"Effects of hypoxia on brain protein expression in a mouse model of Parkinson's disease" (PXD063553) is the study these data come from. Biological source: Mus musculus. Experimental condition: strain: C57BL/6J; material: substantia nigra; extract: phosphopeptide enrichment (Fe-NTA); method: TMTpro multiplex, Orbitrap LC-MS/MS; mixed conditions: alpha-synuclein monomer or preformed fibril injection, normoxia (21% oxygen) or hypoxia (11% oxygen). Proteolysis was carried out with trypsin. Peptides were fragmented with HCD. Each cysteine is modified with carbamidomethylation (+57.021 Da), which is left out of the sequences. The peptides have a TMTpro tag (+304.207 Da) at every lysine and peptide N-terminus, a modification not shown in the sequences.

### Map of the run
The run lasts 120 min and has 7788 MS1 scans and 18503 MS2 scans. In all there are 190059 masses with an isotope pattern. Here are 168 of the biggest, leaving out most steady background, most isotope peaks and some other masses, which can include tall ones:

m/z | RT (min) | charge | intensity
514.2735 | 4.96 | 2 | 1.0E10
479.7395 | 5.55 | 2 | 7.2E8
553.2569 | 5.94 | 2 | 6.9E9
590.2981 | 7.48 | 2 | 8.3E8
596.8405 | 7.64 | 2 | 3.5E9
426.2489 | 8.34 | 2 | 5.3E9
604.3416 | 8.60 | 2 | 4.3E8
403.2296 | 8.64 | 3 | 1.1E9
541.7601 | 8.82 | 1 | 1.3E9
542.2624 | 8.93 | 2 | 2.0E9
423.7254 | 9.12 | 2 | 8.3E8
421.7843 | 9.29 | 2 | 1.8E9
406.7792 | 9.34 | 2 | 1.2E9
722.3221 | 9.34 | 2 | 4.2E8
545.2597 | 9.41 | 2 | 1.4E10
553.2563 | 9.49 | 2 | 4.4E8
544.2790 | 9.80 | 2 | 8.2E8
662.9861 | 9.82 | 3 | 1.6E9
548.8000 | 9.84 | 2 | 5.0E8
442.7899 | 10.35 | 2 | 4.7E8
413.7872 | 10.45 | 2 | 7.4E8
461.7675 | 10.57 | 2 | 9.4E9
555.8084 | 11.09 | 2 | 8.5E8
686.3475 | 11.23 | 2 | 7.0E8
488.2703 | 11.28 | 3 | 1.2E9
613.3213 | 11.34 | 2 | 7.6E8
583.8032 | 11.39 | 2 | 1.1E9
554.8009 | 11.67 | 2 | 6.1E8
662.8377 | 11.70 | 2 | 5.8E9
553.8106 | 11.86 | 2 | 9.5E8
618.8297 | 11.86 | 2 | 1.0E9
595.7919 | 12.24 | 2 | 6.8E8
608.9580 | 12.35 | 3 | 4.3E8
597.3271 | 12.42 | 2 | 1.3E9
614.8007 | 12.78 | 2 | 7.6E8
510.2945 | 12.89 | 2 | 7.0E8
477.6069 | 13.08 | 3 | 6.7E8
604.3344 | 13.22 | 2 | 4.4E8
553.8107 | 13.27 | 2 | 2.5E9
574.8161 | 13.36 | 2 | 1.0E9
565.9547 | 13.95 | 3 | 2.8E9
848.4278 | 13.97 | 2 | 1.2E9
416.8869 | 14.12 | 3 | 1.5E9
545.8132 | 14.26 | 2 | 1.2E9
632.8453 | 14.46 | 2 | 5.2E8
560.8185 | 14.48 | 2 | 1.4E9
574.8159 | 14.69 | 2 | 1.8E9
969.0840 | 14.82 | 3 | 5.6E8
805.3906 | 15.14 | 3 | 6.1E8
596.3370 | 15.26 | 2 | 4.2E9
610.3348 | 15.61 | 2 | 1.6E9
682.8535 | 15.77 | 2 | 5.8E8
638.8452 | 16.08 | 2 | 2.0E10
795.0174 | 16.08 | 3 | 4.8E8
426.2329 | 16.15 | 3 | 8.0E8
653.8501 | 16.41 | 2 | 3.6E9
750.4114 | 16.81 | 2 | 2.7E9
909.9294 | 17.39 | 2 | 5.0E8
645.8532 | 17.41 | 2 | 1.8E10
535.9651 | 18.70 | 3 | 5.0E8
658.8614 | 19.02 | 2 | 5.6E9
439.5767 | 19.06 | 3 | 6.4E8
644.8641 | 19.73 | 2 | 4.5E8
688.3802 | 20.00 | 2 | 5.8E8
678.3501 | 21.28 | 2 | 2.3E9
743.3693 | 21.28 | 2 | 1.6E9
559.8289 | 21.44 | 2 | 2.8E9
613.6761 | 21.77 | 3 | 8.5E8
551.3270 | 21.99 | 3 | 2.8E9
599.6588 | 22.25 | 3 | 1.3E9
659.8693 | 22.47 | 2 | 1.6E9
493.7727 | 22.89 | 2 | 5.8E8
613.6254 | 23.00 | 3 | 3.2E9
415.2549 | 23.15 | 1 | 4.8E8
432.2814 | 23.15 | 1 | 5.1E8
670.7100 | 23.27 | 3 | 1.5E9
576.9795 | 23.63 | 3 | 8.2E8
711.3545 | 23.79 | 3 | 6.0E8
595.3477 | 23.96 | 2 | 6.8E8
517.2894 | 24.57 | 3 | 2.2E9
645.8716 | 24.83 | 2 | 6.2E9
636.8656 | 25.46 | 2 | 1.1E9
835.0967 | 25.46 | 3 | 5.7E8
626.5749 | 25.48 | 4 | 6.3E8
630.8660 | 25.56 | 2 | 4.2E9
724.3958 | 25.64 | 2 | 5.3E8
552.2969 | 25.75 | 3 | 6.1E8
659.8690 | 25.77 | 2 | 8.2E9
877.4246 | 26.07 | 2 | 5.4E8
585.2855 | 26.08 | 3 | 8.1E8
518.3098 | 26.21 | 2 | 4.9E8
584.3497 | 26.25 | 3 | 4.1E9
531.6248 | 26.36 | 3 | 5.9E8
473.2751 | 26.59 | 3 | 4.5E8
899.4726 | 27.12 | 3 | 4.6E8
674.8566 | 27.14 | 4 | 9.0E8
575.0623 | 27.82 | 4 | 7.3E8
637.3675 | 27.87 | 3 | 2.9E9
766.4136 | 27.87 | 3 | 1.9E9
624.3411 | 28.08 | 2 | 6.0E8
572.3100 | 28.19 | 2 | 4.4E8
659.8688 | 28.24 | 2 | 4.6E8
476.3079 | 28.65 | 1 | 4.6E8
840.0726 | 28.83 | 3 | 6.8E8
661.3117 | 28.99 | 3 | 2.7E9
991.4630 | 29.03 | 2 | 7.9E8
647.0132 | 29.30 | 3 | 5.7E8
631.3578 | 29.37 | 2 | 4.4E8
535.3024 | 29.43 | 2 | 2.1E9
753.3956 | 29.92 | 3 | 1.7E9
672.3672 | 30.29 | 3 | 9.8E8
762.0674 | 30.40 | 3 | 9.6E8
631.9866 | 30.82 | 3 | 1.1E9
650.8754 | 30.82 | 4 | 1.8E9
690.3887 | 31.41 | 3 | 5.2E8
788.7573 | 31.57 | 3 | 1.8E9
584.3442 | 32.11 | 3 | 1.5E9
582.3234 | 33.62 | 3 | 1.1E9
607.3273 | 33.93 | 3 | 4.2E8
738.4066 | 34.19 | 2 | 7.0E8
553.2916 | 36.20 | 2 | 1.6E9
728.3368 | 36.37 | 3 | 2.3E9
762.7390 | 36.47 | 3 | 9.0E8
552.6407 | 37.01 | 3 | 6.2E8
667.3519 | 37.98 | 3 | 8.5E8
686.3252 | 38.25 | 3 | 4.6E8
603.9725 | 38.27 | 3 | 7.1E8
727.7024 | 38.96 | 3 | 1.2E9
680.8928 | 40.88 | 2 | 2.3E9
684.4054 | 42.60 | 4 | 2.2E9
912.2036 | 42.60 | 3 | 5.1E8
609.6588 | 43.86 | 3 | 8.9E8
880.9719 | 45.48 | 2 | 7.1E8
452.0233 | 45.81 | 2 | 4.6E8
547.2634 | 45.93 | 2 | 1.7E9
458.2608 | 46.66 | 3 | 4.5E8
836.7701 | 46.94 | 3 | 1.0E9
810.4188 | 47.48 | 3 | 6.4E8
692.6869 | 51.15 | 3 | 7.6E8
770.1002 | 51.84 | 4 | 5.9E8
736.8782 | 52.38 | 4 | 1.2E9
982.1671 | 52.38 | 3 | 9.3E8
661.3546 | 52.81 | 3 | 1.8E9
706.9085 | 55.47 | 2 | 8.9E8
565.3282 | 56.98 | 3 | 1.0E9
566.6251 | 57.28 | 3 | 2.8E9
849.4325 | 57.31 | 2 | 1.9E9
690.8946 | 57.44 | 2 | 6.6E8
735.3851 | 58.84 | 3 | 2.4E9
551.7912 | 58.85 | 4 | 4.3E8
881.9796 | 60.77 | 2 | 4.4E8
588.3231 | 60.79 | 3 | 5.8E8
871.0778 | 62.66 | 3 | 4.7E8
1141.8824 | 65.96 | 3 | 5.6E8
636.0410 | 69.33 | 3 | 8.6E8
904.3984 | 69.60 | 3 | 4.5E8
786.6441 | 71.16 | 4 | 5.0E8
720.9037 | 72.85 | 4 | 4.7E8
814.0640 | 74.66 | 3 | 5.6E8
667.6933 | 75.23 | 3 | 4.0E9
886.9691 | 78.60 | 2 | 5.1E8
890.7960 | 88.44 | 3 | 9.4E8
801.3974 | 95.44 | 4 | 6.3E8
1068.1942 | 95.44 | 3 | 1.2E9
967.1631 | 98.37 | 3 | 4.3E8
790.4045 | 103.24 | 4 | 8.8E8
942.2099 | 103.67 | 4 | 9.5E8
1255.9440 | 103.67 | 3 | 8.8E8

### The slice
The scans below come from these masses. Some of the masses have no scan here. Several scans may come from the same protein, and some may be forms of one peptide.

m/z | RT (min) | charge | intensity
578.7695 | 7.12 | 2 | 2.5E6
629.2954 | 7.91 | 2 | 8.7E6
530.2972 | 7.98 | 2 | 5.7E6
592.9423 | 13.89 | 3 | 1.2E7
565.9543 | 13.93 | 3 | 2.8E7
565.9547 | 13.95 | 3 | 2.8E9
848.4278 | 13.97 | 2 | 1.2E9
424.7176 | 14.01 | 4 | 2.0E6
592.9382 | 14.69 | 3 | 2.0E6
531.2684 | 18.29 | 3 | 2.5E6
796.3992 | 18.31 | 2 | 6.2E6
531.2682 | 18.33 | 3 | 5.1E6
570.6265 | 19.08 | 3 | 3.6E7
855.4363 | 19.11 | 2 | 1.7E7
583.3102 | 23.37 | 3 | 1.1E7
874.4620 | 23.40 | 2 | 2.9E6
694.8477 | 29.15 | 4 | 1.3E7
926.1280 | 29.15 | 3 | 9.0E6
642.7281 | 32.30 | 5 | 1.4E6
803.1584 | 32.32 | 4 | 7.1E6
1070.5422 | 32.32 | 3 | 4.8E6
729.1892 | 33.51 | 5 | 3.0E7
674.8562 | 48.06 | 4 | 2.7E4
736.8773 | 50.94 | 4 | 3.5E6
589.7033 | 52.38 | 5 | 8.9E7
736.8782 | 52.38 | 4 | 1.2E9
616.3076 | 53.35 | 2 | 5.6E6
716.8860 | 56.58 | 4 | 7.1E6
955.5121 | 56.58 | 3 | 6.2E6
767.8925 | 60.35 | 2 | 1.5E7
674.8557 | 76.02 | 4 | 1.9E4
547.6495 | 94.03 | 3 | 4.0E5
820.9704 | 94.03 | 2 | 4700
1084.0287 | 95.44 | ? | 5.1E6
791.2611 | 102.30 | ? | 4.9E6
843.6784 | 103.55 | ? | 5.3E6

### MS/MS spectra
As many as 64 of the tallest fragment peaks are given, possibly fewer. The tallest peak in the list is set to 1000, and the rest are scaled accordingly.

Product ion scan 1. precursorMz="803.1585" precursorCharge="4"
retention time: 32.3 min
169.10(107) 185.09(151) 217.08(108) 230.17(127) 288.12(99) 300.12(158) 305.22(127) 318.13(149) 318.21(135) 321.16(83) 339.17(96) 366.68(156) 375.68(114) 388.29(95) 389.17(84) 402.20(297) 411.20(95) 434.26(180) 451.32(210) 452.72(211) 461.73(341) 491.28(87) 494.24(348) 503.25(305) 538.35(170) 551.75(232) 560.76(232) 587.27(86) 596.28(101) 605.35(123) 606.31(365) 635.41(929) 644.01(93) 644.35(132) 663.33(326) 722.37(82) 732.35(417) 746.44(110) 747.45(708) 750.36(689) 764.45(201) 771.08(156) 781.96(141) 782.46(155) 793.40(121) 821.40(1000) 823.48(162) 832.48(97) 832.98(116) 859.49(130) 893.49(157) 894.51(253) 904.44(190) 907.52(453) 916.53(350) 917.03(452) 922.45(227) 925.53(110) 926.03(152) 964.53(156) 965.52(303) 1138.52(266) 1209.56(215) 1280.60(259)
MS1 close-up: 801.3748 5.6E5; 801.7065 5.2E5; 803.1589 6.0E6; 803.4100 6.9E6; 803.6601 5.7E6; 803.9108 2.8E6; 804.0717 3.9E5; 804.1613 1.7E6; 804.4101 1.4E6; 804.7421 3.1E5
Interpretation: EGDGSATTDAAPATS(+79.97)PKAEEPSK
Reliability: 98%
Source protein: Neuromodulin (Gap43, P06837)
Fragment assignments:
m/z 169.10: internal AP
m/z 185.09: internal PS
m/z 217.08: internal TD
m/z 288.12: internal TDA
m/z 300.12: internal TTD-H2O
m/z 305.22: whole tag
m/z 318.13: internal TTD
m/z 318.21: y3++
m/z 389.17: internal ATTD
m/z 434.26: b1
m/z 451.32: y1
m/z 491.28: b2
m/z 538.35: y2
m/z 606.31: b3
m/z 635.41: y3
m/z 644.01: y12+++
m/z 644.35: y12+++ 13C
m/z 663.33: b4
m/z 722.37: a5
m/z 732.35: b5-H2O
m/z 746.44: y4-H2O
m/z 747.45: y8++
m/z 750.36: b5
m/z 764.45: y4
m/z 781.96: y9-H3PO4++
m/z 782.46: y9-H3PO4++ 13C
m/z 793.40: a6
m/z 821.40: b6
m/z 832.48: y10-H3PO4++
m/z 832.98: y10-H3PO4++ 13C
m/z 859.49: internal PKAEE
m/z 893.49: y5
m/z 904.44: b7-H2O
m/z 916.53: y12-H3PO4++
m/z 917.03: y12-H3PO4++ 13C
m/z 922.45: b7
m/z 964.53: y6
m/z 965.52: y12++
m/z 1138.52: b9
m/z 1209.56: b10
m/z 1280.60: b11

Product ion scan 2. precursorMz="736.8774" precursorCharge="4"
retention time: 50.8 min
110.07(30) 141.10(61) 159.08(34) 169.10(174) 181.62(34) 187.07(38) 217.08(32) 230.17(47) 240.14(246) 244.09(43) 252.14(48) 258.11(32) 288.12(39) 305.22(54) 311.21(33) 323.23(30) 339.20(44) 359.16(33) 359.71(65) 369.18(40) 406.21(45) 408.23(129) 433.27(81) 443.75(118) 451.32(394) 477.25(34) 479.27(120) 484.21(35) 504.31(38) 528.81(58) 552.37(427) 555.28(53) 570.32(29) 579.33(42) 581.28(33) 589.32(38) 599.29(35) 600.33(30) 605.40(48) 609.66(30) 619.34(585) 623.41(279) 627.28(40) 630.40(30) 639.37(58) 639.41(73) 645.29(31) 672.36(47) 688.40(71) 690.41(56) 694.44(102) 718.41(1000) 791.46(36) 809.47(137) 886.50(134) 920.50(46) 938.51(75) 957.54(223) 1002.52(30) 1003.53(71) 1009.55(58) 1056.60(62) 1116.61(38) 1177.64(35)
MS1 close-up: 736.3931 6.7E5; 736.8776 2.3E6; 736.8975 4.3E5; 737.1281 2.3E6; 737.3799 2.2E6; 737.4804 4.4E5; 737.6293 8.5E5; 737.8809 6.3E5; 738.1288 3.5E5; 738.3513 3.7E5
Interpretation: QADVPAAVTDAAATT(+79.97)PAAEDAATK
Reliability: 75%
Also possible: QADVPAAVTDAAAT(+79.97)TPAAEDAATK, 20%
The doubt is over which residue is modified.
Source protein: Neuromodulin (Gap43, P06837)
Fragment assignments for the first candidate:
m/z 141.10: internal PA-CO
m/z 159.08: internal AD-CO
m/z 169.10: internal PA
m/z 187.07: internal AD
m/z 217.08: internal TD
m/z 240.14: internal PAA
m/z 258.11: internal DAA
m/z 288.12: internal TDA
m/z 305.22: whole tag
m/z 339.20: internal VPAA
m/z 359.16: internal TDAA
m/z 369.18: internal PAAE
m/z 433.27: b1
m/z 451.32: y1
m/z 484.21: internal PAAED
m/z 504.31: b2
m/z 552.37: y2
m/z 555.28: internal PAAVTD
m/z 589.32: y9++
m/z 605.40: y3-H2O
m/z 619.34: b3
m/z 623.41: y3
m/z 690.41: a4
m/z 694.44: y4
m/z 718.41: b4
m/z 791.46: y5-H2O
m/z 809.47: y5
m/z 886.50: b6
m/z 920.50: y6-H2O
m/z 938.51: y6
m/z 957.54: b7
m/z 1009.55: y7
m/z 1056.60: b8
m/z 1177.64: y9

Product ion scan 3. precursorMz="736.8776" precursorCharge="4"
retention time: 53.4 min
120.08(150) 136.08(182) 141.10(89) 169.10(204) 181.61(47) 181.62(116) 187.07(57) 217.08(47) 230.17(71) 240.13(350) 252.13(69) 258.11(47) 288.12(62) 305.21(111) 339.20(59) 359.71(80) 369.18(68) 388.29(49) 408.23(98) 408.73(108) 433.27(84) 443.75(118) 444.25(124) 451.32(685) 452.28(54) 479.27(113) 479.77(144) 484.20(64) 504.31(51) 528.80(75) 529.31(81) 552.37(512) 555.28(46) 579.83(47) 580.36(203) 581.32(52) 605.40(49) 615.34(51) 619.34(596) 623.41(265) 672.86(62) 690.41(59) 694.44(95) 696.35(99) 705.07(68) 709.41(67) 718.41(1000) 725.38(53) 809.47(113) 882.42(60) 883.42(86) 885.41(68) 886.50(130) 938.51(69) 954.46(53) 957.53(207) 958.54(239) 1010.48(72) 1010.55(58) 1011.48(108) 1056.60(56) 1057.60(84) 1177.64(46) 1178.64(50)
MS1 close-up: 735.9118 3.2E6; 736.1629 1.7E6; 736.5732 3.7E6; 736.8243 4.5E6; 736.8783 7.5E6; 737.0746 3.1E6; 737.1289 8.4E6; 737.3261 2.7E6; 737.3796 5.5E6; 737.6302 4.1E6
Interpretation: QADVPAAVTDAAATT(+79.97)PAAEDAATK
Reliability: 70%
Also possible: QADVPAAVTDAAAT(+79.97)TPAAEDAATK, 20%; QADVPAAVT(+79.97)DAAATTPAAEDAATK, 10%
The doubt is over which residue is modified.
Source protein: Neuromodulin (Gap43, P06837)
Fragment assignments for the first candidate:
m/z 141.10: internal PA-CO
m/z 169.10: internal PA
m/z 187.07: internal AD
m/z 217.08: internal TD
m/z 240.13: internal PAA
m/z 258.11: internal DAA
m/z 288.12: internal TDA
m/z 305.21: whole tag
m/z 339.20: internal VPAA
m/z 369.18: internal PAAE
m/z 433.27: b1
m/z 451.32: y1
m/z 484.20: internal PAAED
m/z 504.31: b2
m/z 552.37: y2
m/z 555.28: internal PAAVTD
m/z 605.40: y3-H2O
m/z 619.34: b3
m/z 623.41: y3
m/z 690.41: a4
m/z 694.44: y4
m/z 718.41: b4
m/z 809.47: y5
m/z 885.41: y15-H2O++
m/z 886.50: b6
m/z 938.51: y6
m/z 957.53: b7
m/z 958.54: b7 13C
m/z 1056.60: b8
m/z 1177.64: y9
m/z 1178.64: y9 13C

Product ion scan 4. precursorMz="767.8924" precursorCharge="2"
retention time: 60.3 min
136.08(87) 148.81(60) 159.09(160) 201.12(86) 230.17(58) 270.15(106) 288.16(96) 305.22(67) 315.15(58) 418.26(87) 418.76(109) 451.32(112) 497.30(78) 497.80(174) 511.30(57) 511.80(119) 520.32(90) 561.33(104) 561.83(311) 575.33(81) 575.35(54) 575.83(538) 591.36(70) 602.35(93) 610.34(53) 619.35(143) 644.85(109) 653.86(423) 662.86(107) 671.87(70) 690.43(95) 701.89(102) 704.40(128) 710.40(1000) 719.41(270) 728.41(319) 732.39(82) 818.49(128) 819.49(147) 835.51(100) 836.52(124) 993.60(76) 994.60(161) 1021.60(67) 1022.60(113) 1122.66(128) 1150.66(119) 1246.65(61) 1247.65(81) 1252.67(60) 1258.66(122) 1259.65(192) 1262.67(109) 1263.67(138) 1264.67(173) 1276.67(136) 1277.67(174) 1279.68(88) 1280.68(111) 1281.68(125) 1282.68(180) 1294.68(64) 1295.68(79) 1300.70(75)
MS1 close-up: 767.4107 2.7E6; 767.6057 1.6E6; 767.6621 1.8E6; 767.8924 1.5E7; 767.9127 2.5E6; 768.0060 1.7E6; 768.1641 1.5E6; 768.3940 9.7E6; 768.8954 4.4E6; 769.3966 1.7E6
Interpretation: RFVQWQSS(+79.97)I
Reliability: 70%
Also possible: RFVQWQS(+79.97)SI, 20%
The doubt is over which residue is modified.
Source protein: Protein tweety homolog 1 (Ttyh1, Q9D3A9)
Fragment assignments for the first candidate:
m/z 159.09: imm. W
m/z 201.12: y2-H3PO4
m/z 288.16: y3-H3PO4
m/z 305.22: whole tag
m/z 418.26: b4++
m/z 511.30: b5++
m/z 575.33: b6++
m/z 591.36: b2-NH3
m/z 690.43: b3-NH3
m/z 818.49: b4-NH3
m/z 835.51: b4
m/z 993.60: a5
m/z 1021.60: b5

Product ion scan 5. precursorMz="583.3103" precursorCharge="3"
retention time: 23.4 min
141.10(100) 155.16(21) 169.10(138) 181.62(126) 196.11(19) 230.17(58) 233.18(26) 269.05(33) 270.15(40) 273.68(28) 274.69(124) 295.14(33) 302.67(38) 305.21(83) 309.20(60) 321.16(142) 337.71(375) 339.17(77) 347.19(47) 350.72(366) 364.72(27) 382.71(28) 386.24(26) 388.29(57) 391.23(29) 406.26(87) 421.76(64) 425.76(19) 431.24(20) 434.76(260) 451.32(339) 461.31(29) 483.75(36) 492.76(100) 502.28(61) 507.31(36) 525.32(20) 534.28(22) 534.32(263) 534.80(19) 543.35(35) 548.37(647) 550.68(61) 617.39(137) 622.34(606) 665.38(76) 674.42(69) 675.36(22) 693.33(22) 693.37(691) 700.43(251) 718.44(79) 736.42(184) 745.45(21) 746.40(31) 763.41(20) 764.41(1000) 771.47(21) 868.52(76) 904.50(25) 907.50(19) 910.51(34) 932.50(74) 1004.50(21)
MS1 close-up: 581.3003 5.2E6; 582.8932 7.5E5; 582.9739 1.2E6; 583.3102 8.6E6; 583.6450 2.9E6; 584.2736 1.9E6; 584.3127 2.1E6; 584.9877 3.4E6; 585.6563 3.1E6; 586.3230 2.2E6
Interpretation: TTDAAPATS(+79.97)PK
Reliability: 99%
Source protein: Neuromodulin (Gap43, P06837)
Fragment assignments:
m/z 141.10: internal AP-CO
m/z 169.10: internal AP
m/z 269.05: internal TS(+79.97)
m/z 270.15: internal PAT
m/z 274.69: y2++
m/z 305.21: whole tag
m/z 309.20: y3-H3PO4++
m/z 406.26: b1
m/z 451.32: y1
m/z 483.75: y6-H2O++
m/z 492.76: y6++
m/z 507.31: b2
m/z 548.37: y2
m/z 617.39: y3-H3PO4
m/z 622.34: b3
m/z 665.38: a4
m/z 675.36: b4-H2O
m/z 693.37: b4
m/z 718.44: y4-H3PO4
m/z 736.42: a5
m/z 746.40: b5-H2O
m/z 764.41: b5
m/z 904.50: a7
m/z 932.50: b7

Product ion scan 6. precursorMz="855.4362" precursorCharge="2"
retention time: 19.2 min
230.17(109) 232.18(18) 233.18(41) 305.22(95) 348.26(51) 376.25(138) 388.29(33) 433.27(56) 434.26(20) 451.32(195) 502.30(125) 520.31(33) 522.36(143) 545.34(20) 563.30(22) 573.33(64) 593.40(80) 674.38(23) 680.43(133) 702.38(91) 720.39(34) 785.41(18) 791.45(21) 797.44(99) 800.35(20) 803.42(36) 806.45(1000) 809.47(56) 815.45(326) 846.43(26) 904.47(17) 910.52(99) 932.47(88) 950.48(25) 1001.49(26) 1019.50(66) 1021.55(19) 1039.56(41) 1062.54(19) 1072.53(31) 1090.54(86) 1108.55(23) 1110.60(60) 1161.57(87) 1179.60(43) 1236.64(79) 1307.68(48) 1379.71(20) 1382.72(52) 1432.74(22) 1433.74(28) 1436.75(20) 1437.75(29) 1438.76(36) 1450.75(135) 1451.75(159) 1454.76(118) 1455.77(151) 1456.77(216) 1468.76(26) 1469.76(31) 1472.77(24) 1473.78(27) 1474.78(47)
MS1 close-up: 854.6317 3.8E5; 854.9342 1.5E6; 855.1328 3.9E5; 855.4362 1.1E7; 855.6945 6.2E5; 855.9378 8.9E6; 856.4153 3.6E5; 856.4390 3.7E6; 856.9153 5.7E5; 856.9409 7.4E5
Interpretation: AGS(+79.97)AETESAAK
Reliability: 99%
Source protein: Neuromodulin (Gap43, P06837)
Fragment assignments:
m/z 305.22: whole tag
m/z 348.26: a1
m/z 376.25: b1
m/z 433.27: b2
m/z 451.32: y1
m/z 502.30: b3-H3PO4
m/z 522.36: y2
m/z 573.33: b4-H3PO4
m/z 593.40: y3
m/z 680.43: y4
m/z 702.38: b5-H3PO4
m/z 791.45: y5-H2O
m/z 800.35: b5
m/z 803.42: b6-H3PO4
m/z 806.45: precursor-H3PO4++
m/z 809.47: y5
m/z 846.43: precursor-H2O++
m/z 910.52: y6
m/z 932.47: b7-H3PO4
m/z 1019.50: b8-H3PO4
m/z 1021.55: y7-H2O
m/z 1039.56: y7
m/z 1090.54: b9-H3PO4
m/z 1110.60: y8
m/z 1161.57: b10-H3PO4
m/z 1236.64: y10-H3PO4

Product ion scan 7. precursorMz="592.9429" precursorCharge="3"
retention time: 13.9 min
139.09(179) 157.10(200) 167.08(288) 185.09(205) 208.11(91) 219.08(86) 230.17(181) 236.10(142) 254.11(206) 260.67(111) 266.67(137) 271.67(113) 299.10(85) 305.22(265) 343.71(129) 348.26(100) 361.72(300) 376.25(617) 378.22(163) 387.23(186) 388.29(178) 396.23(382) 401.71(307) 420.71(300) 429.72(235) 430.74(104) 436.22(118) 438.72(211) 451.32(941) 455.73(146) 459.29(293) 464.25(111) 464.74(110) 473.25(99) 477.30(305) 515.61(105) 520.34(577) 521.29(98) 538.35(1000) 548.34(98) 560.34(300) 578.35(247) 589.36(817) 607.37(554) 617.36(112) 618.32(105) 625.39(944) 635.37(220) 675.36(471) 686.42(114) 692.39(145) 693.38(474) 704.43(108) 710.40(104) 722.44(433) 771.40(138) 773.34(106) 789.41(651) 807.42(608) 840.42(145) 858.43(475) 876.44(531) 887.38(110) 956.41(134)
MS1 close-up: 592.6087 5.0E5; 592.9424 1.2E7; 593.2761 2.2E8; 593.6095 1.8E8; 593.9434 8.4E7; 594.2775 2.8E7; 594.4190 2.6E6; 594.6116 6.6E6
Interpretation: ATTDNS(+79.97)PSS(+79.97)K via the M+1 peak
Reliability: 60%
Also possible: ATTDNS(+79.97)PS(+79.97)SK via the M+1 peak, 20%; ATT(+79.97)DNS(+79.97)PSSK via the M+1 peak, 15%
The doubt is over which residue is modified.
Source protein: Neuromodulin (Gap43, P06837)
Fragment assignments for the first candidate:
m/z 157.10: internal PS-CO
m/z 167.08: internal PS-H2O
m/z 185.09: internal PS
m/z 260.67: y2-H3PO4++
m/z 305.22: whole tag
m/z 348.26: a1
m/z 376.25: b1
m/z 401.71: y4++
m/z 436.22: y5-H3PO4++
m/z 451.32: y1
m/z 459.29: b2-H2O
m/z 477.30: b2
m/z 520.34: y2-H3PO4
m/z 560.34: b3-H2O
m/z 578.35: b3
m/z 607.37: y3-H3PO4
m/z 618.32: y2
m/z 675.36: b4-H2O
m/z 693.38: b4
m/z 704.43: y4-H3PO4
m/z 789.41: b5-H2O
m/z 807.42: b5
m/z 876.44: b6-H3PO4
m/z 956.41: b6-H2O

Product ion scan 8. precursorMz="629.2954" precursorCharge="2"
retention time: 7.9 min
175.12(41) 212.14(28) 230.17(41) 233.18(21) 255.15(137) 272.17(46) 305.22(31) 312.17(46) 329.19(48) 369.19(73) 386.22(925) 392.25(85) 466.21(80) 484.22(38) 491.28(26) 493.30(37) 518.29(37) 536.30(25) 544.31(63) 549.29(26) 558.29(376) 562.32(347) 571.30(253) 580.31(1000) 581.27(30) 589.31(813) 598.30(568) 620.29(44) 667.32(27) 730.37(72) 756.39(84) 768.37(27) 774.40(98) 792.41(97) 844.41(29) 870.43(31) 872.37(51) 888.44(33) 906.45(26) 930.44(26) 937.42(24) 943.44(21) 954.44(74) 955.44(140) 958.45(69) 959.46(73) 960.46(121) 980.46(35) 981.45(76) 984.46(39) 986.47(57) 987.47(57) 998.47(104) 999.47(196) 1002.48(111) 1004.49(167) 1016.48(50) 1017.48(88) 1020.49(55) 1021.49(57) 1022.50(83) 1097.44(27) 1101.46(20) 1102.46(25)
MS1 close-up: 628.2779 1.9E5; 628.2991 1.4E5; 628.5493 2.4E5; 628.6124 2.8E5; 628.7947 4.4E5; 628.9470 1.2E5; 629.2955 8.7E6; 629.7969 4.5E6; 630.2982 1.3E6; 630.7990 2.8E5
Interpretation: STS(+79.97)PDGGPR
Reliability: 99%
Source protein: GRB10-interacting GYF protein 1 (Gigyf1, Q99MR1)
Fragment assignments:
m/z 175.12: y1
m/z 255.15: y2-NH3
m/z 272.17: y2
m/z 305.22: whole tag
m/z 312.17: y3-NH3
m/z 329.19: y3
m/z 369.19: y4-NH3
m/z 386.22: y4
m/z 392.25: b1
m/z 484.22: y5-NH3
m/z 493.30: b2
m/z 562.32: b3-H3PO4
m/z 580.31: precursor-H3PO4++
m/z 581.27: y6-NH3
m/z 598.30: y6
m/z 620.29: precursor-H2O++
m/z 667.32: y7-H3PO4
m/z 768.37: y8-H3PO4
m/z 774.40: b5-H3PO4
m/z 872.37: b5
m/z 888.44: b7-H3PO4

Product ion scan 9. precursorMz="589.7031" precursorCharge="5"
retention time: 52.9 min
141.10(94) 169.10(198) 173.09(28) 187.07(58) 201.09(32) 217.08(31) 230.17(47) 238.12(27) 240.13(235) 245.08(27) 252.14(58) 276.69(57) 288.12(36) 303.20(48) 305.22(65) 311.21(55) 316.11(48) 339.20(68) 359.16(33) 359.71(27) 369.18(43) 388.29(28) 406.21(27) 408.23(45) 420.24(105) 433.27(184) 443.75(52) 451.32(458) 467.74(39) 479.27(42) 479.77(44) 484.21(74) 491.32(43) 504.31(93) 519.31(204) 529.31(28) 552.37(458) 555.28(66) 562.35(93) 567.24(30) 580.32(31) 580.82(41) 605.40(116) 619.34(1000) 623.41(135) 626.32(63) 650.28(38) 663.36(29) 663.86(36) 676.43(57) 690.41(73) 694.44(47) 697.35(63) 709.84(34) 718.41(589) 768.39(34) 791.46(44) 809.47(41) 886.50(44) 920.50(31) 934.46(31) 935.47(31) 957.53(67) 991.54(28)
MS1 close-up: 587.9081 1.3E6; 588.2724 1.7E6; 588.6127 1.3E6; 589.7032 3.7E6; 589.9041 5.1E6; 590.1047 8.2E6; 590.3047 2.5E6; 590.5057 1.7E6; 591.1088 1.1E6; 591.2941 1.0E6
Interpretation: QADVPAAVT(+79.97)DAAATTPAAEDAATK
Reliability: 45%
Also possible: QADVPAAVTDAAATT(+79.97)PAAEDAATK, 35%; QADVPAAVTDAAAT(+79.97)TPAAEDAATK, 10%
The doubt is over which residue is modified.
Source protein: Neuromodulin (Gap43, P06837)
Fragment assignments for the first candidate:
m/z 141.10: internal PA-CO
m/z 169.10: internal PA
m/z 173.09: internal AT
m/z 187.07: internal AD
m/z 201.09: internal AE
m/z 217.08: internal ED-CO
m/z 240.13: internal PAA
m/z 245.08: internal ED
m/z 276.69: y2++
m/z 303.20: y3-H2O++
m/z 305.22: whole tag
m/z 316.11: internal AED
m/z 339.20: internal VPAA
m/z 359.16: internal DAAT
m/z 369.18: internal PAAE
m/z 433.27: b1
m/z 451.32: y1
m/z 484.21: internal PAAED
m/z 504.31: b2
m/z 552.37: y2
m/z 580.32: y9-H2O++
m/z 580.82: y9-H2O++ 13C
m/z 605.40: y3-H2O
m/z 619.34: b3
m/z 623.41: y3
m/z 676.43: y4-H2O
m/z 690.41: a4
m/z 694.44: y4
m/z 718.41: b4
m/z 791.46: y5-H2O
m/z 809.47: y5
m/z 886.50: b6
m/z 920.50: y6-H2O
m/z 957.53: b7
m/z 991.54: y7-H2O

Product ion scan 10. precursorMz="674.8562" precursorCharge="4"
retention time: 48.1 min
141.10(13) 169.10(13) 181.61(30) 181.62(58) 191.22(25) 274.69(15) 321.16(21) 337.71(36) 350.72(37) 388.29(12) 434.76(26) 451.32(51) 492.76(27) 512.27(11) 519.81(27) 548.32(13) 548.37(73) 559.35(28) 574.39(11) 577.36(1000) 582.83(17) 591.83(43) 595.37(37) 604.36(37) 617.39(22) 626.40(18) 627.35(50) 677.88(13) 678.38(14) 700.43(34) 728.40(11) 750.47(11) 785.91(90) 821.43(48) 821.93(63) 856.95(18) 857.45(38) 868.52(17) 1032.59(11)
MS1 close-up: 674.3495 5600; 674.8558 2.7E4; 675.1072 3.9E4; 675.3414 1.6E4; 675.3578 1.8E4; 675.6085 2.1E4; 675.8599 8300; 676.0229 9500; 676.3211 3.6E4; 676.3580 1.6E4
Compared with scan 5, the neutral mass is about 948.49 Da heavier. Recurring here: scan 5's y1, y2, y2++ and y6++.
Interpretation: KEGDGSATTDAAPATS(+79.97)PK
Reliability: 95%
Source protein: Neuromodulin (Gap43, P06837)
Fragment assignments:
m/z 274.69: y2++
m/z 451.32: y1
m/z 492.76: y6++
m/z 519.81: b4++
m/z 548.32: b5++
m/z 548.37: y2
m/z 582.83: b6-H2O++
m/z 591.83: b6++
m/z 617.39: y3-H3PO4
m/z 627.35: b7++
m/z 677.88: b8++
m/z 678.38: b8++ 13C
m/z 728.40: b9++
m/z 785.91: b10++
m/z 821.43: b11++
m/z 821.93: b11++ 13C
m/z 856.95: b12++

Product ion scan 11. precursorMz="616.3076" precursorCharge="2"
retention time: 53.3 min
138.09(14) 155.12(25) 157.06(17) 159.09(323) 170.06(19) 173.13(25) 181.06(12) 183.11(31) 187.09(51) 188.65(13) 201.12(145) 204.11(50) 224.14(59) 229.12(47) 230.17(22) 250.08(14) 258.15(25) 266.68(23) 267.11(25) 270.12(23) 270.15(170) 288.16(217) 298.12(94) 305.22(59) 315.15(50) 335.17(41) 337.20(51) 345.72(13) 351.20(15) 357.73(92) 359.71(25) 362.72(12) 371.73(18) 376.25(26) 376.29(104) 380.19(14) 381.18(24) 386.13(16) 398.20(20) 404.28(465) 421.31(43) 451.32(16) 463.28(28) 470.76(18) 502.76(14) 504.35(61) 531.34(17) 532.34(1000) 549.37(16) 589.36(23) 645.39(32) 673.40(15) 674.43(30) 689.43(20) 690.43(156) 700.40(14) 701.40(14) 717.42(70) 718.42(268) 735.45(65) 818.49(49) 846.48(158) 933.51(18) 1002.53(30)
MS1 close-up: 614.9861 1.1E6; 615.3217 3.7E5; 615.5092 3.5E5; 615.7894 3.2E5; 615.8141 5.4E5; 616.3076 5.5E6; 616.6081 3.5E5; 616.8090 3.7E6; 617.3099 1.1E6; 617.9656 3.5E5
Interpretation: VQWQSS(+79.97)I
Reliability: 98%
Source protein: Protein tweety homolog 1 (Ttyh1, Q9D3A9)
Fragment assignments:
m/z 159.09: imm. W
m/z 201.12: y2-H3PO4
m/z 288.16: y3-H3PO4
m/z 305.22: whole tag
m/z 315.15: internal QW
m/z 376.29: a1
m/z 386.13: y3
m/z 404.28: b1
m/z 504.35: a2
m/z 532.34: b2
m/z 690.43: a3
m/z 701.40: b3-NH3
m/z 718.42: b3
m/z 818.49: a4
m/z 846.48: b4
m/z 933.51: b5
m/z 1002.53: b6-H3PO4

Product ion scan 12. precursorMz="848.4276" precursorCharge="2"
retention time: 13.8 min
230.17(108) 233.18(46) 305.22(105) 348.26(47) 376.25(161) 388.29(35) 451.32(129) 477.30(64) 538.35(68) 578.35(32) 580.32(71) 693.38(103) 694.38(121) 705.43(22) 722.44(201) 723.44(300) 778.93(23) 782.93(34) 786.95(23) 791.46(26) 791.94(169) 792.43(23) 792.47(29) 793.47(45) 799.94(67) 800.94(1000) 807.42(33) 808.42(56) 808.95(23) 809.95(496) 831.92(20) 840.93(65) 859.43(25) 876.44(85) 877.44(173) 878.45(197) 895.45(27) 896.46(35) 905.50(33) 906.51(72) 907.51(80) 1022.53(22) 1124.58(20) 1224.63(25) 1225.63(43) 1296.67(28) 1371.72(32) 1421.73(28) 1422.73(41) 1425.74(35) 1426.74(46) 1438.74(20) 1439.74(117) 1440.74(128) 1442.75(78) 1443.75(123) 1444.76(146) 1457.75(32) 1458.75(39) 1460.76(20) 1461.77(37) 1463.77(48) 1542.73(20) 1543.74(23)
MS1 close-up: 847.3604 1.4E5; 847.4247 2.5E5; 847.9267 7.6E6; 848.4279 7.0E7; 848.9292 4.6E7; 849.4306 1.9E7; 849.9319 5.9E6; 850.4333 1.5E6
Interpretation: ATTDNS(+79.97)PSSK
Reliability: 99%
Source protein: Neuromodulin (Gap43, P06837)
Fragment assignments:
m/z 305.22: whole tag
m/z 348.26: a1
m/z 376.25: b1
m/z 451.32: y1
m/z 477.30: b2
m/z 538.35: y2
m/z 578.35: b3
m/z 693.38: b4
m/z 722.44: y4
m/z 791.46: y5-H3PO4
m/z 807.42: b5
m/z 876.44: b6-H3PO4
m/z 905.50: y6-H3PO4

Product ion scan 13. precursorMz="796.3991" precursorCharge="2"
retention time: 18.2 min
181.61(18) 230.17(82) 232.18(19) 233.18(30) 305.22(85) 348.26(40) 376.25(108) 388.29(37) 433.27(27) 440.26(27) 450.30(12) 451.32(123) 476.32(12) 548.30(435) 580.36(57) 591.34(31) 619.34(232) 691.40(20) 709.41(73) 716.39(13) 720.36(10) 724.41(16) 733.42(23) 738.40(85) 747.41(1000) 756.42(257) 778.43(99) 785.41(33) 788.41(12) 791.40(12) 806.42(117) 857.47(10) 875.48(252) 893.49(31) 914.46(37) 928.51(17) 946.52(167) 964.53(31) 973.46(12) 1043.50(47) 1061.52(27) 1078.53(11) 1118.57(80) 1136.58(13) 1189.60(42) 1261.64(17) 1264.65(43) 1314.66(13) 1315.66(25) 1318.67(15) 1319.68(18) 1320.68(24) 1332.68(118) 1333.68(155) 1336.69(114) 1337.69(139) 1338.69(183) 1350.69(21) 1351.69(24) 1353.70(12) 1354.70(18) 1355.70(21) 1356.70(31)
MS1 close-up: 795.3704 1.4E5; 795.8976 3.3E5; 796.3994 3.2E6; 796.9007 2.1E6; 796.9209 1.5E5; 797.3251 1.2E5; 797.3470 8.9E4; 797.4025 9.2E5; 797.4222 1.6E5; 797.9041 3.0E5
Interpretation: AGDAPS(+79.97)EEK
Reliability: 99%
Source protein: Neuromodulin (Gap43, P06837)
Fragment assignments:
m/z 305.22: whole tag
m/z 348.26: a1
m/z 376.25: b1
m/z 433.27: b2
m/z 451.32: y1
m/z 548.30: b3
m/z 580.36: y2
m/z 591.34: a4
m/z 619.34: b4
m/z 691.40: y3-H2O
m/z 709.41: y3
m/z 716.39: b5
m/z 747.41: precursor-H3PO4++
m/z 778.43: y4-H3PO4
m/z 785.41: b6-H3PO4
m/z 875.48: y5-H3PO4
m/z 914.46: b7-H3PO4
m/z 946.52: y6-H3PO4
m/z 973.46: y5
m/z 1043.50: b8-H3PO4
m/z 1118.57: y8-H3PO4

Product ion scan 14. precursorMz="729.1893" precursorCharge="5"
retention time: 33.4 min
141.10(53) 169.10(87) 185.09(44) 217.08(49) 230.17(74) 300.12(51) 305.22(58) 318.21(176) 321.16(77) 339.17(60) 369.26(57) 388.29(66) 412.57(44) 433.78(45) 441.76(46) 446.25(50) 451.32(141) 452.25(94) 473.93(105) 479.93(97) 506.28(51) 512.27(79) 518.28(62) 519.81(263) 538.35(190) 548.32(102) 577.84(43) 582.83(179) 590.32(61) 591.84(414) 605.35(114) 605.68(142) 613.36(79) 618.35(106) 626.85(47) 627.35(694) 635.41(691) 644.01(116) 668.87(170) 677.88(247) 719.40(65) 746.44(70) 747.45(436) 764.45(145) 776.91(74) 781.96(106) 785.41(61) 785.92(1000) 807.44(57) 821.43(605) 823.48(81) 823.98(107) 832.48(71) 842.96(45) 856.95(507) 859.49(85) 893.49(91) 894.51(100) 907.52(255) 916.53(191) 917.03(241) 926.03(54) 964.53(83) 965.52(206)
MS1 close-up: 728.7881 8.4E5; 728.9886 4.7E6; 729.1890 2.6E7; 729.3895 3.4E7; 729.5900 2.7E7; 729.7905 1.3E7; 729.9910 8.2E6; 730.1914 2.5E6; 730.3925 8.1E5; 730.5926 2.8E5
Relative to scan 1, this peptide measures about 432.31 Da heavier. Recurring here: scan 1's y3, y3++, y4, y5, y6, y8++, y12++ and y12+++.
Interpretation: KEGDGSATTDAAPATS(+79.97)PKAEEPSK
Reliability: 98%
Source protein: Neuromodulin (Gap43, P06837)
Fragment assignments:
m/z 141.10: internal AP-CO
m/z 169.10: internal AP
m/z 185.09: internal PS
m/z 217.08: internal TD
m/z 305.22: whole tag
m/z 318.21: y3++
m/z 369.26: b1++
m/z 433.78: b2++
m/z 451.32: y1
m/z 519.81: b4++
m/z 538.35: y2
m/z 548.32: b5++
m/z 582.83: b6-H2O++
m/z 591.84: b6++
m/z 618.35: b7-H2O++
m/z 627.35: b7++
m/z 635.41: y3
m/z 644.01: y12+++
m/z 668.87: b8-H2O++
m/z 677.88: b8++
m/z 719.40: b9-H2O++
m/z 746.44: y4-H2O
m/z 747.45: y8++
m/z 764.45: y4
m/z 776.91: b10-H2O++
m/z 781.96: y9-H3PO4++
m/z 785.92: b10++
m/z 821.43: b11++
m/z 832.48: y10-H3PO4++
m/z 856.95: b12++
m/z 859.49: internal PKAEE
m/z 893.49: y5
m/z 916.53: y12-H3PO4++
m/z 917.03: y12-H3PO4++ 13C
m/z 964.53: y6
m/z 965.52: y12++

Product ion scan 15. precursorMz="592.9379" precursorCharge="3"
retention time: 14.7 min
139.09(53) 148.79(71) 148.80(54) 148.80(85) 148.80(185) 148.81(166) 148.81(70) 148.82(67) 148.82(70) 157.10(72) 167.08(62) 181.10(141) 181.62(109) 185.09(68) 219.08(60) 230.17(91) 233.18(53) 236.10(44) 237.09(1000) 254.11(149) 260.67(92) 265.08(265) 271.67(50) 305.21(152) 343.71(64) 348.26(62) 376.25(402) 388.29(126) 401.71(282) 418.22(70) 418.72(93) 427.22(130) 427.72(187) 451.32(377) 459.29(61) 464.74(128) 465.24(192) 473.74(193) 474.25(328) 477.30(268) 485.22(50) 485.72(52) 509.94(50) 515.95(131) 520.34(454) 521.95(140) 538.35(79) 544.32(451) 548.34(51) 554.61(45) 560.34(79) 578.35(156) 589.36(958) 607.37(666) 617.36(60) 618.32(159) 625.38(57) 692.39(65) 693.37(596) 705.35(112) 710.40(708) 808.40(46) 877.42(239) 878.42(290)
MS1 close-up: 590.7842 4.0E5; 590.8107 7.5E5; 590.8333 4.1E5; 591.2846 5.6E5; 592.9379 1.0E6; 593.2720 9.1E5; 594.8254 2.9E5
Relative to scan 12, this peptide measures about 80.95 Da heavier. Shared peaks include scan 12's b1, b2, b3, b4 and y1.
Interpretation: ATTDN(+0.98)S(+79.97)PSS(+79.97)K
Reliability: 85%
Source protein: Neuromodulin (Gap43, P06837)
Fragment assignments:
m/z 260.67: y2-H3PO4++
m/z 305.21: whole tag
m/z 348.26: a1
m/z 376.25: b1
m/z 401.71: y4++
m/z 451.32: y1
m/z 459.29: b2-H2O
m/z 477.30: b2
m/z 520.34: y2-H3PO4
m/z 560.34: b3-H2O
m/z 578.35: b3
m/z 607.37: y3-H3PO4
m/z 618.32: y2
m/z 693.37: b4
m/z 705.35: y3
m/z 808.40: b5
m/z 877.42: b6-H3PO4

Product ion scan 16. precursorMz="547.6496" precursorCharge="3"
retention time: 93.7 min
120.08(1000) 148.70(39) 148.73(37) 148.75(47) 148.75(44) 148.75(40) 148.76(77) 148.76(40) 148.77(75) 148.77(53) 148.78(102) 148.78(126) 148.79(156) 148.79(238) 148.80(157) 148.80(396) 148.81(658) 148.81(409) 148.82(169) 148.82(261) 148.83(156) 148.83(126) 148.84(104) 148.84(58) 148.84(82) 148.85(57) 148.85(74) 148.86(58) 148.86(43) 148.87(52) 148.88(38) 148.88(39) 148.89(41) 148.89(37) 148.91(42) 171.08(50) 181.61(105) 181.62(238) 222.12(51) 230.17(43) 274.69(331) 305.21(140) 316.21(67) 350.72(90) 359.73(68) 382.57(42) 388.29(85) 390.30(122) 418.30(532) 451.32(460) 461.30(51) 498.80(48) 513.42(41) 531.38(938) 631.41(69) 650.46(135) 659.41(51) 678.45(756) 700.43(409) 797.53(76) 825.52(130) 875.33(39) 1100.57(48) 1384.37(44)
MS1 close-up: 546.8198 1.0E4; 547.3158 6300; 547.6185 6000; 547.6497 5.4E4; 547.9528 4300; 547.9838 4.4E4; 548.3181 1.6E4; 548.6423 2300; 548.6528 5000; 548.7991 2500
Interpretation: ILFFST(+79.97)PK
Reliability: 95%
Source protein: 26S proteasome non-ATPase regulatory subunit 8 (Psmd8, Q9CX56)
Fragment assignments:
m/z 120.08: imm. F
m/z 274.69: y2++
m/z 305.21: whole tag
m/z 316.21: y3-H3PO4++
m/z 359.73: y4-H3PO4++
m/z 390.30: a1
m/z 418.30: b1
m/z 451.32: y1
m/z 531.38: b2
m/z 631.41: y3-H3PO4
m/z 650.46: a3
m/z 678.45: b3
m/z 797.53: a4
m/z 825.52: b4

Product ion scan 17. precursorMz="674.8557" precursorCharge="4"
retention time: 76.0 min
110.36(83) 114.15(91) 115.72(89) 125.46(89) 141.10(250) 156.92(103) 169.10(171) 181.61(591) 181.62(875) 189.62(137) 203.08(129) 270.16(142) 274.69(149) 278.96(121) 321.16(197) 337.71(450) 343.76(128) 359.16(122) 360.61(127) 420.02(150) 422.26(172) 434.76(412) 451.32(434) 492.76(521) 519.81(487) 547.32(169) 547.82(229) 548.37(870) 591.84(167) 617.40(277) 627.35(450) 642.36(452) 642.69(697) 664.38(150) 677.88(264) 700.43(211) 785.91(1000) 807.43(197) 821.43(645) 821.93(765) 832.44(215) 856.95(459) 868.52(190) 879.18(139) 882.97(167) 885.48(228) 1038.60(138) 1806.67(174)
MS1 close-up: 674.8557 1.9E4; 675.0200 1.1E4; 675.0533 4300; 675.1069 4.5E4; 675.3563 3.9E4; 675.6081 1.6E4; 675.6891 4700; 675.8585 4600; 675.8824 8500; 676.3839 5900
The same precursor as scan 10, but 28 min later. The peaks in common include that scan's b8++, b10++, b11++, b12++, y1, y2, y2++ and y6++.
Interpretation: KEGDGSATTDAAPATS(+79.97)PK
Reliability: 98%
Source protein: Neuromodulin (Gap43, P06837)
Fragment assignments:
m/z 141.10: internal AP-CO
m/z 169.10: internal AP
m/z 274.69: y2++
m/z 451.32: y1
m/z 492.76: y6++
m/z 519.81: b4++
m/z 548.37: y2
m/z 591.84: b6++
m/z 617.40: y3-H3PO4
m/z 627.35: b7++
m/z 677.88: b8++
m/z 785.91: b10++
m/z 821.43: b11++
m/z 821.93: b11++ 13C
m/z 856.95: b12++
m/z 1038.60: b4

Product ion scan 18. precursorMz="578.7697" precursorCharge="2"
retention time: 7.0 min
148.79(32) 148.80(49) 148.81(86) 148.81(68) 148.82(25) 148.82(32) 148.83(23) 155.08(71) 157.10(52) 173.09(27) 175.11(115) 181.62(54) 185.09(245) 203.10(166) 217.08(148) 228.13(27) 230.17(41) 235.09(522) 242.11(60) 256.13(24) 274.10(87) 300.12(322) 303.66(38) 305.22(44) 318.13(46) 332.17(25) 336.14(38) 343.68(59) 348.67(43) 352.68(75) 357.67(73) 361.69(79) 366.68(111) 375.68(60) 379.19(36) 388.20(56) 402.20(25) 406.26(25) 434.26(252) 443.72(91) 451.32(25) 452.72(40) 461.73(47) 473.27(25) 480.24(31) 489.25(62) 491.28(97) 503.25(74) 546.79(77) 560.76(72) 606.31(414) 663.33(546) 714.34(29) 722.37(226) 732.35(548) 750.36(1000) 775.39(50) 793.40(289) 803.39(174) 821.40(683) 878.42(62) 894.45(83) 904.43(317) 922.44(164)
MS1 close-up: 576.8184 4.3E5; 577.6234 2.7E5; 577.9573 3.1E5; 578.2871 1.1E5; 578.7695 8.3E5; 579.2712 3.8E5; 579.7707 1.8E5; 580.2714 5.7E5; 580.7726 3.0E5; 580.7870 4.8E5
Relative to scan 1, this peptide measures about 2053.08 Da lighter. The peaks in common include that scan's b1, b2, b3, b4, b5, b6 and b7.
Interpretation: EGDGSATTD
Reliability: 99%
Source protein: Neuromodulin (Gap43, P06837)
Fragment assignments:
m/z 155.08: internal AT-H2O
m/z 173.09: internal AT
m/z 175.11: internal TT-CO
m/z 185.09: internal TT-H2O
m/z 203.10: internal TT
m/z 217.08: y2-H2O
m/z 235.09: y2
m/z 305.22: whole tag
m/z 318.13: y3-H2O
m/z 336.14: y3
m/z 406.26: a1
m/z 434.26: b1
m/z 473.27: b2-H2O
m/z 491.28: b2
m/z 606.31: b3
m/z 663.33: b4
m/z 722.37: a5
m/z 732.35: b5-H2O
m/z 750.36: b5
m/z 793.40: a6
m/z 803.39: b6-H2O
m/z 821.40: b6
m/z 894.45: a7
m/z 904.43: b7-H2O
m/z 922.44: b7

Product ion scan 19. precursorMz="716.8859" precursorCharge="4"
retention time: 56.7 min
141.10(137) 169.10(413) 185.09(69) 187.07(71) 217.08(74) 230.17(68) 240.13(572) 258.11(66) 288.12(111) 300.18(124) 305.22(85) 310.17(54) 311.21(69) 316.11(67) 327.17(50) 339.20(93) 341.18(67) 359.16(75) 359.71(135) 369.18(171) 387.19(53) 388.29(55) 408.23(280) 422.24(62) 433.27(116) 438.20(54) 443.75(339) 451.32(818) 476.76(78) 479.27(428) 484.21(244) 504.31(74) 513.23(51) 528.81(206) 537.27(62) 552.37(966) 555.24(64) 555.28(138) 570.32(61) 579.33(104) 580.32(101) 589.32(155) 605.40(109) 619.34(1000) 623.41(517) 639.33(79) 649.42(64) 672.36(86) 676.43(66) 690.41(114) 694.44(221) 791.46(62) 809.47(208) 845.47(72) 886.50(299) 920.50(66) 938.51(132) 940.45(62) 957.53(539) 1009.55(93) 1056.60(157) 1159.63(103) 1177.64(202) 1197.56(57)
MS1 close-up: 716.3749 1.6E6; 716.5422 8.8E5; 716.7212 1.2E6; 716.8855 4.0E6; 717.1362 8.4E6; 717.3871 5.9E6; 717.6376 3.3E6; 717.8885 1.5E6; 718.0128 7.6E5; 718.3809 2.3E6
Interpretation: QADVPAAVTDAAATTPAAEDAATK
Reliability: 99%
Source protein: Neuromodulin (Gap43, P06837)
Fragment assignments:
m/z 141.10: internal PA-CO
m/z 169.10: internal PA
m/z 187.07: internal AD
m/z 217.08: internal TD
m/z 240.13: internal PAA
m/z 258.11: internal DAA
m/z 288.12: internal TDA
m/z 305.22: whole tag
m/z 316.11: internal AED
m/z 339.20: internal VPAA
m/z 341.18: internal TPAA
m/z 359.16: internal TDAA
m/z 369.18: internal PAAE
m/z 387.19: internal AVTD
m/z 433.27: b1
m/z 451.32: y1
m/z 484.21: internal PAAED
m/z 504.31: b2
m/z 552.37: y2
m/z 555.24: internal PAAEDA
m/z 555.28: internal PAAVTD
m/z 580.32: y9-H2O++
m/z 589.32: y9++
m/z 605.40: y3-H2O
m/z 619.34: b3
m/z 623.41: y3
m/z 676.43: y4-H2O
m/z 694.44: y4
m/z 791.46: y5-H2O
m/z 809.47: y5
m/z 886.50: b6
m/z 920.50: y6-H2O
m/z 938.51: y6
m/z 957.53: b7
m/z 1009.55: y7
m/z 1056.60: b8
m/z 1159.63: y9-H2O
m/z 1177.64: y9

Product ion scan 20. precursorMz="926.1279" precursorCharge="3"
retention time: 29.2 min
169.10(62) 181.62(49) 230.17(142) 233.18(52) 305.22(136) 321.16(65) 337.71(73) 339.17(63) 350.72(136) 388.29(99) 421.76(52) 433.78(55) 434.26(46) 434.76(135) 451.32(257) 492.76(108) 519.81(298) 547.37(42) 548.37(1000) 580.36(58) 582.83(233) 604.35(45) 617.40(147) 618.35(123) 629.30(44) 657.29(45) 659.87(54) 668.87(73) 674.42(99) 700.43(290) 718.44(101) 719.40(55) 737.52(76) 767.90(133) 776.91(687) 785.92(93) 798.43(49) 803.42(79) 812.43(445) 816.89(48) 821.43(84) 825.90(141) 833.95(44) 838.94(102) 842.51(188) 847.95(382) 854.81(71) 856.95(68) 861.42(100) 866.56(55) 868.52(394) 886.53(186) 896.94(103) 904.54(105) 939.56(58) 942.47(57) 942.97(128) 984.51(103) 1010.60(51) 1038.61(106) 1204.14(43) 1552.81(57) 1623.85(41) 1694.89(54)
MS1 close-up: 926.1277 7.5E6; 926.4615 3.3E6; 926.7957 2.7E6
Compared with scan 10, the neutral mass is about 79.97 Da heavier. Shared peaks include scan 10's b4++, y1, y2 and y6++. Moved by the same mass, divided by the ion's charge: scan 10's b10++ to 825.90, b11++ to 861.42, b12++ to 896.94.
Interpretation: KEGDGS(+79.97)ATTDAAPATS(+79.97)PK
Reliability: 98%
Source protein: Neuromodulin (Gap43, P06837)
Fragment assignments:
m/z 169.10: internal AP
m/z 305.22: whole tag
m/z 433.78: b2++
m/z 451.32: y1
m/z 492.76: y6++
m/z 519.81: b4++
m/z 548.37: y2
m/z 582.83: b6-H3PO4++
m/z 617.40: y3-H3PO4
m/z 618.35: b7-H3PO4++
m/z 668.87: b8-H3PO4++
m/z 718.44: y4-H3PO4
m/z 719.40: b9-H3PO4++
m/z 737.52: b1
m/z 776.91: b10-H3PO4++
m/z 812.43: b11-H3PO4++
m/z 816.89: b10-H2O++
m/z 825.90: b10++
m/z 847.95: b12-H3PO4++
m/z 861.42: b11++
m/z 866.56: b2
m/z 886.53: y6-H3PO4
m/z 896.94: b12++
m/z 984.51: y6
m/z 1038.61: b4
m/z 1552.81: b10-H3PO4
m/z 1623.85: b11-H3PO4
m/z 1694.89: b12-H3PO4

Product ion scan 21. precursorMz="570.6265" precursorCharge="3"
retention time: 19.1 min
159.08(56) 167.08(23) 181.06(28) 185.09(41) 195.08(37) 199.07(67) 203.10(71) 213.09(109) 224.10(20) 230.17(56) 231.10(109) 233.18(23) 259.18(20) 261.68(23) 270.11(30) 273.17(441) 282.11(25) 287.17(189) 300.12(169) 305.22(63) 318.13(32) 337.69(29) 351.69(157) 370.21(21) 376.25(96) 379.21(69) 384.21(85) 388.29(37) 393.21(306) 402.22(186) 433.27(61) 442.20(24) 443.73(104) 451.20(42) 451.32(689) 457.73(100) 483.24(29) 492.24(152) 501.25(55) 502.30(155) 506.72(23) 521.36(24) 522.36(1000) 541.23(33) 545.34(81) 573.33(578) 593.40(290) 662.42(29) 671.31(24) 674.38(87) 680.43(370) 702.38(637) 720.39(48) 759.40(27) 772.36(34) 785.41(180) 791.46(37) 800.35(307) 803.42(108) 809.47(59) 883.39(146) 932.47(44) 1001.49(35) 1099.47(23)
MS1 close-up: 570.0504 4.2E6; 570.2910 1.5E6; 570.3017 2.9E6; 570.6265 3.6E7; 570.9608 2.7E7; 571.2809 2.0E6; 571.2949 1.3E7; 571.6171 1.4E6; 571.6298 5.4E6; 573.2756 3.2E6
The same neutral mass as scan 6, in a different charge state and at about the same time. The peaks in common include scan 6's b1, b2, b5, y1, y2, y3, y4 and y5.
Interpretation: AGS(+79.97)AETESAAK
Reliability: 99%
Source protein: Neuromodulin (Gap43, P06837)
Fragment assignments:
m/z 159.08: internal SA
m/z 203.10: internal ET-CO
m/z 213.09: internal ET-H2O
m/z 231.10: internal ET
m/z 261.68: y2++
m/z 300.12: internal TES-H2O
m/z 305.22: whole tag
m/z 318.13: internal TES
m/z 376.25: b1
m/z 433.27: b2
m/z 451.32: y1
m/z 502.30: b3-H3PO4
m/z 522.36: y2
m/z 573.33: b4-H3PO4
m/z 593.40: y3
m/z 662.42: y4-H2O
m/z 671.31: b4
m/z 680.43: y4
m/z 702.38: b5-H3PO4
m/z 772.36: a5
m/z 791.46: y5-H2O
m/z 800.35: b5
m/z 803.42: b6-H3PO4
m/z 809.47: y5
m/z 883.39: b6-H2O
m/z 932.47: b7-H3PO4
m/z 1099.47: b8-H2O

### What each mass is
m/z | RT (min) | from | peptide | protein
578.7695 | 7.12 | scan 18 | EGDGSATTD | Gap43
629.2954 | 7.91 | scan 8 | STS(+79.97)PDGGPR | Gigyf1
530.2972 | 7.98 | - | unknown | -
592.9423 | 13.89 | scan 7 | ATTDNS(+79.97)PSS(+79.97)K via the M+1 peak (site uncertain) | Gap43
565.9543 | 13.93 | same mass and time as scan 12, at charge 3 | ATTDNS(+79.97)PSSK | Gap43
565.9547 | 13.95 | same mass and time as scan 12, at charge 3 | ATTDNS(+79.97)PSSK | Gap43
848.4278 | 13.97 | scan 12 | ATTDNS(+79.97)PSSK | Gap43
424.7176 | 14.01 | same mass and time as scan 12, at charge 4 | ATTDNS(+79.97)PSSK | Gap43
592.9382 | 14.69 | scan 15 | ATTDN(+0.98)S(+79.97)PSS(+79.97)K | Gap43
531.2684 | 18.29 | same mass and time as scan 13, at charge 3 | AGDAPS(+79.97)EEK | Gap43
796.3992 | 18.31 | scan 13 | AGDAPS(+79.97)EEK | Gap43
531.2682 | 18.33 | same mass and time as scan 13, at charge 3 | AGDAPS(+79.97)EEK | Gap43
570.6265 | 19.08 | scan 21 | AGS(+79.97)AETESAAK | Gap43
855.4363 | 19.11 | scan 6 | AGS(+79.97)AETESAAK | Gap43
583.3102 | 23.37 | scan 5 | TTDAAPATS(+79.97)PK | Gap43
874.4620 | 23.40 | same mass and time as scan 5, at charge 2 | TTDAAPATS(+79.97)PK | Gap43
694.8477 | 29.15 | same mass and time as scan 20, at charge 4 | KEGDGS(+79.97)ATTDAAPATS(+79.97)PK | Gap43
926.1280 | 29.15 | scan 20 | KEGDGS(+79.97)ATTDAAPATS(+79.97)PK | Gap43
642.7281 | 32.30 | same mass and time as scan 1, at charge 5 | EGDGSATTDAAPATS(+79.97)PKAEEPSK | Gap43
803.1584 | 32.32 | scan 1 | EGDGSATTDAAPATS(+79.97)PKAEEPSK | Gap43
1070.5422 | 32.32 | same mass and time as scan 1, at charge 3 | EGDGSATTDAAPATS(+79.97)PKAEEPSK | Gap43
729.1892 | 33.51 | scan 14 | KEGDGSATTDAAPATS(+79.97)PKAEEPSK | Gap43
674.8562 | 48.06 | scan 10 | KEGDGSATTDAAPATS(+79.97)PK | Gap43
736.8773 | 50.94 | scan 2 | QADVPAAVTDAAATT(+79.97)PAAEDAATK (site uncertain) | Gap43
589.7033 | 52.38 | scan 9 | QADVPAAVT(+79.97)DAAATTPAAEDAATK (site uncertain) | Gap43
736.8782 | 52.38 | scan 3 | QADVPAAVTDAAATT(+79.97)PAAEDAATK (site uncertain) | Gap43
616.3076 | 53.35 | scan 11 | VQWQSS(+79.97)I | Ttyh1
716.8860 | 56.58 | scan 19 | QADVPAAVTDAAATTPAAEDAATK | Gap43
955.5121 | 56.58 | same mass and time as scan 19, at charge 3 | QADVPAAVTDAAATTPAAEDAATK | Gap43
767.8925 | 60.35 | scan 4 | RFVQWQSS(+79.97)I (site uncertain) | Ttyh1
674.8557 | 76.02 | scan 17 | KEGDGSATTDAAPATS(+79.97)PK | Gap43
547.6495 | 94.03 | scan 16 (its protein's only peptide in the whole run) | ILFFST(+79.97)PK | Psmd8 (rests on one peptide)
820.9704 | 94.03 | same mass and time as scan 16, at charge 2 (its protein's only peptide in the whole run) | ILFFST(+79.97)PK | Psmd8 (rests on one peptide)
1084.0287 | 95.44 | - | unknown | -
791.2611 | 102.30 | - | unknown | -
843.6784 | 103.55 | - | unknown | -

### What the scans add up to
- Scans 1, 2, 3, 5, 6, 7, 9, 10, 12, 13, 14, 15, 17, 18, 19, 20 and 21: 9 peptides of Neuromodulin (Gap43, P06837). These scans cover residues 81-113, 126-146 and 158-181 of its 227 residues.
- Scans 4 and 11: 2 peptides of Protein tweety homolog 1 (Ttyh1, Q9D3A9). These scans cover residues 442-450 of its 450 residues.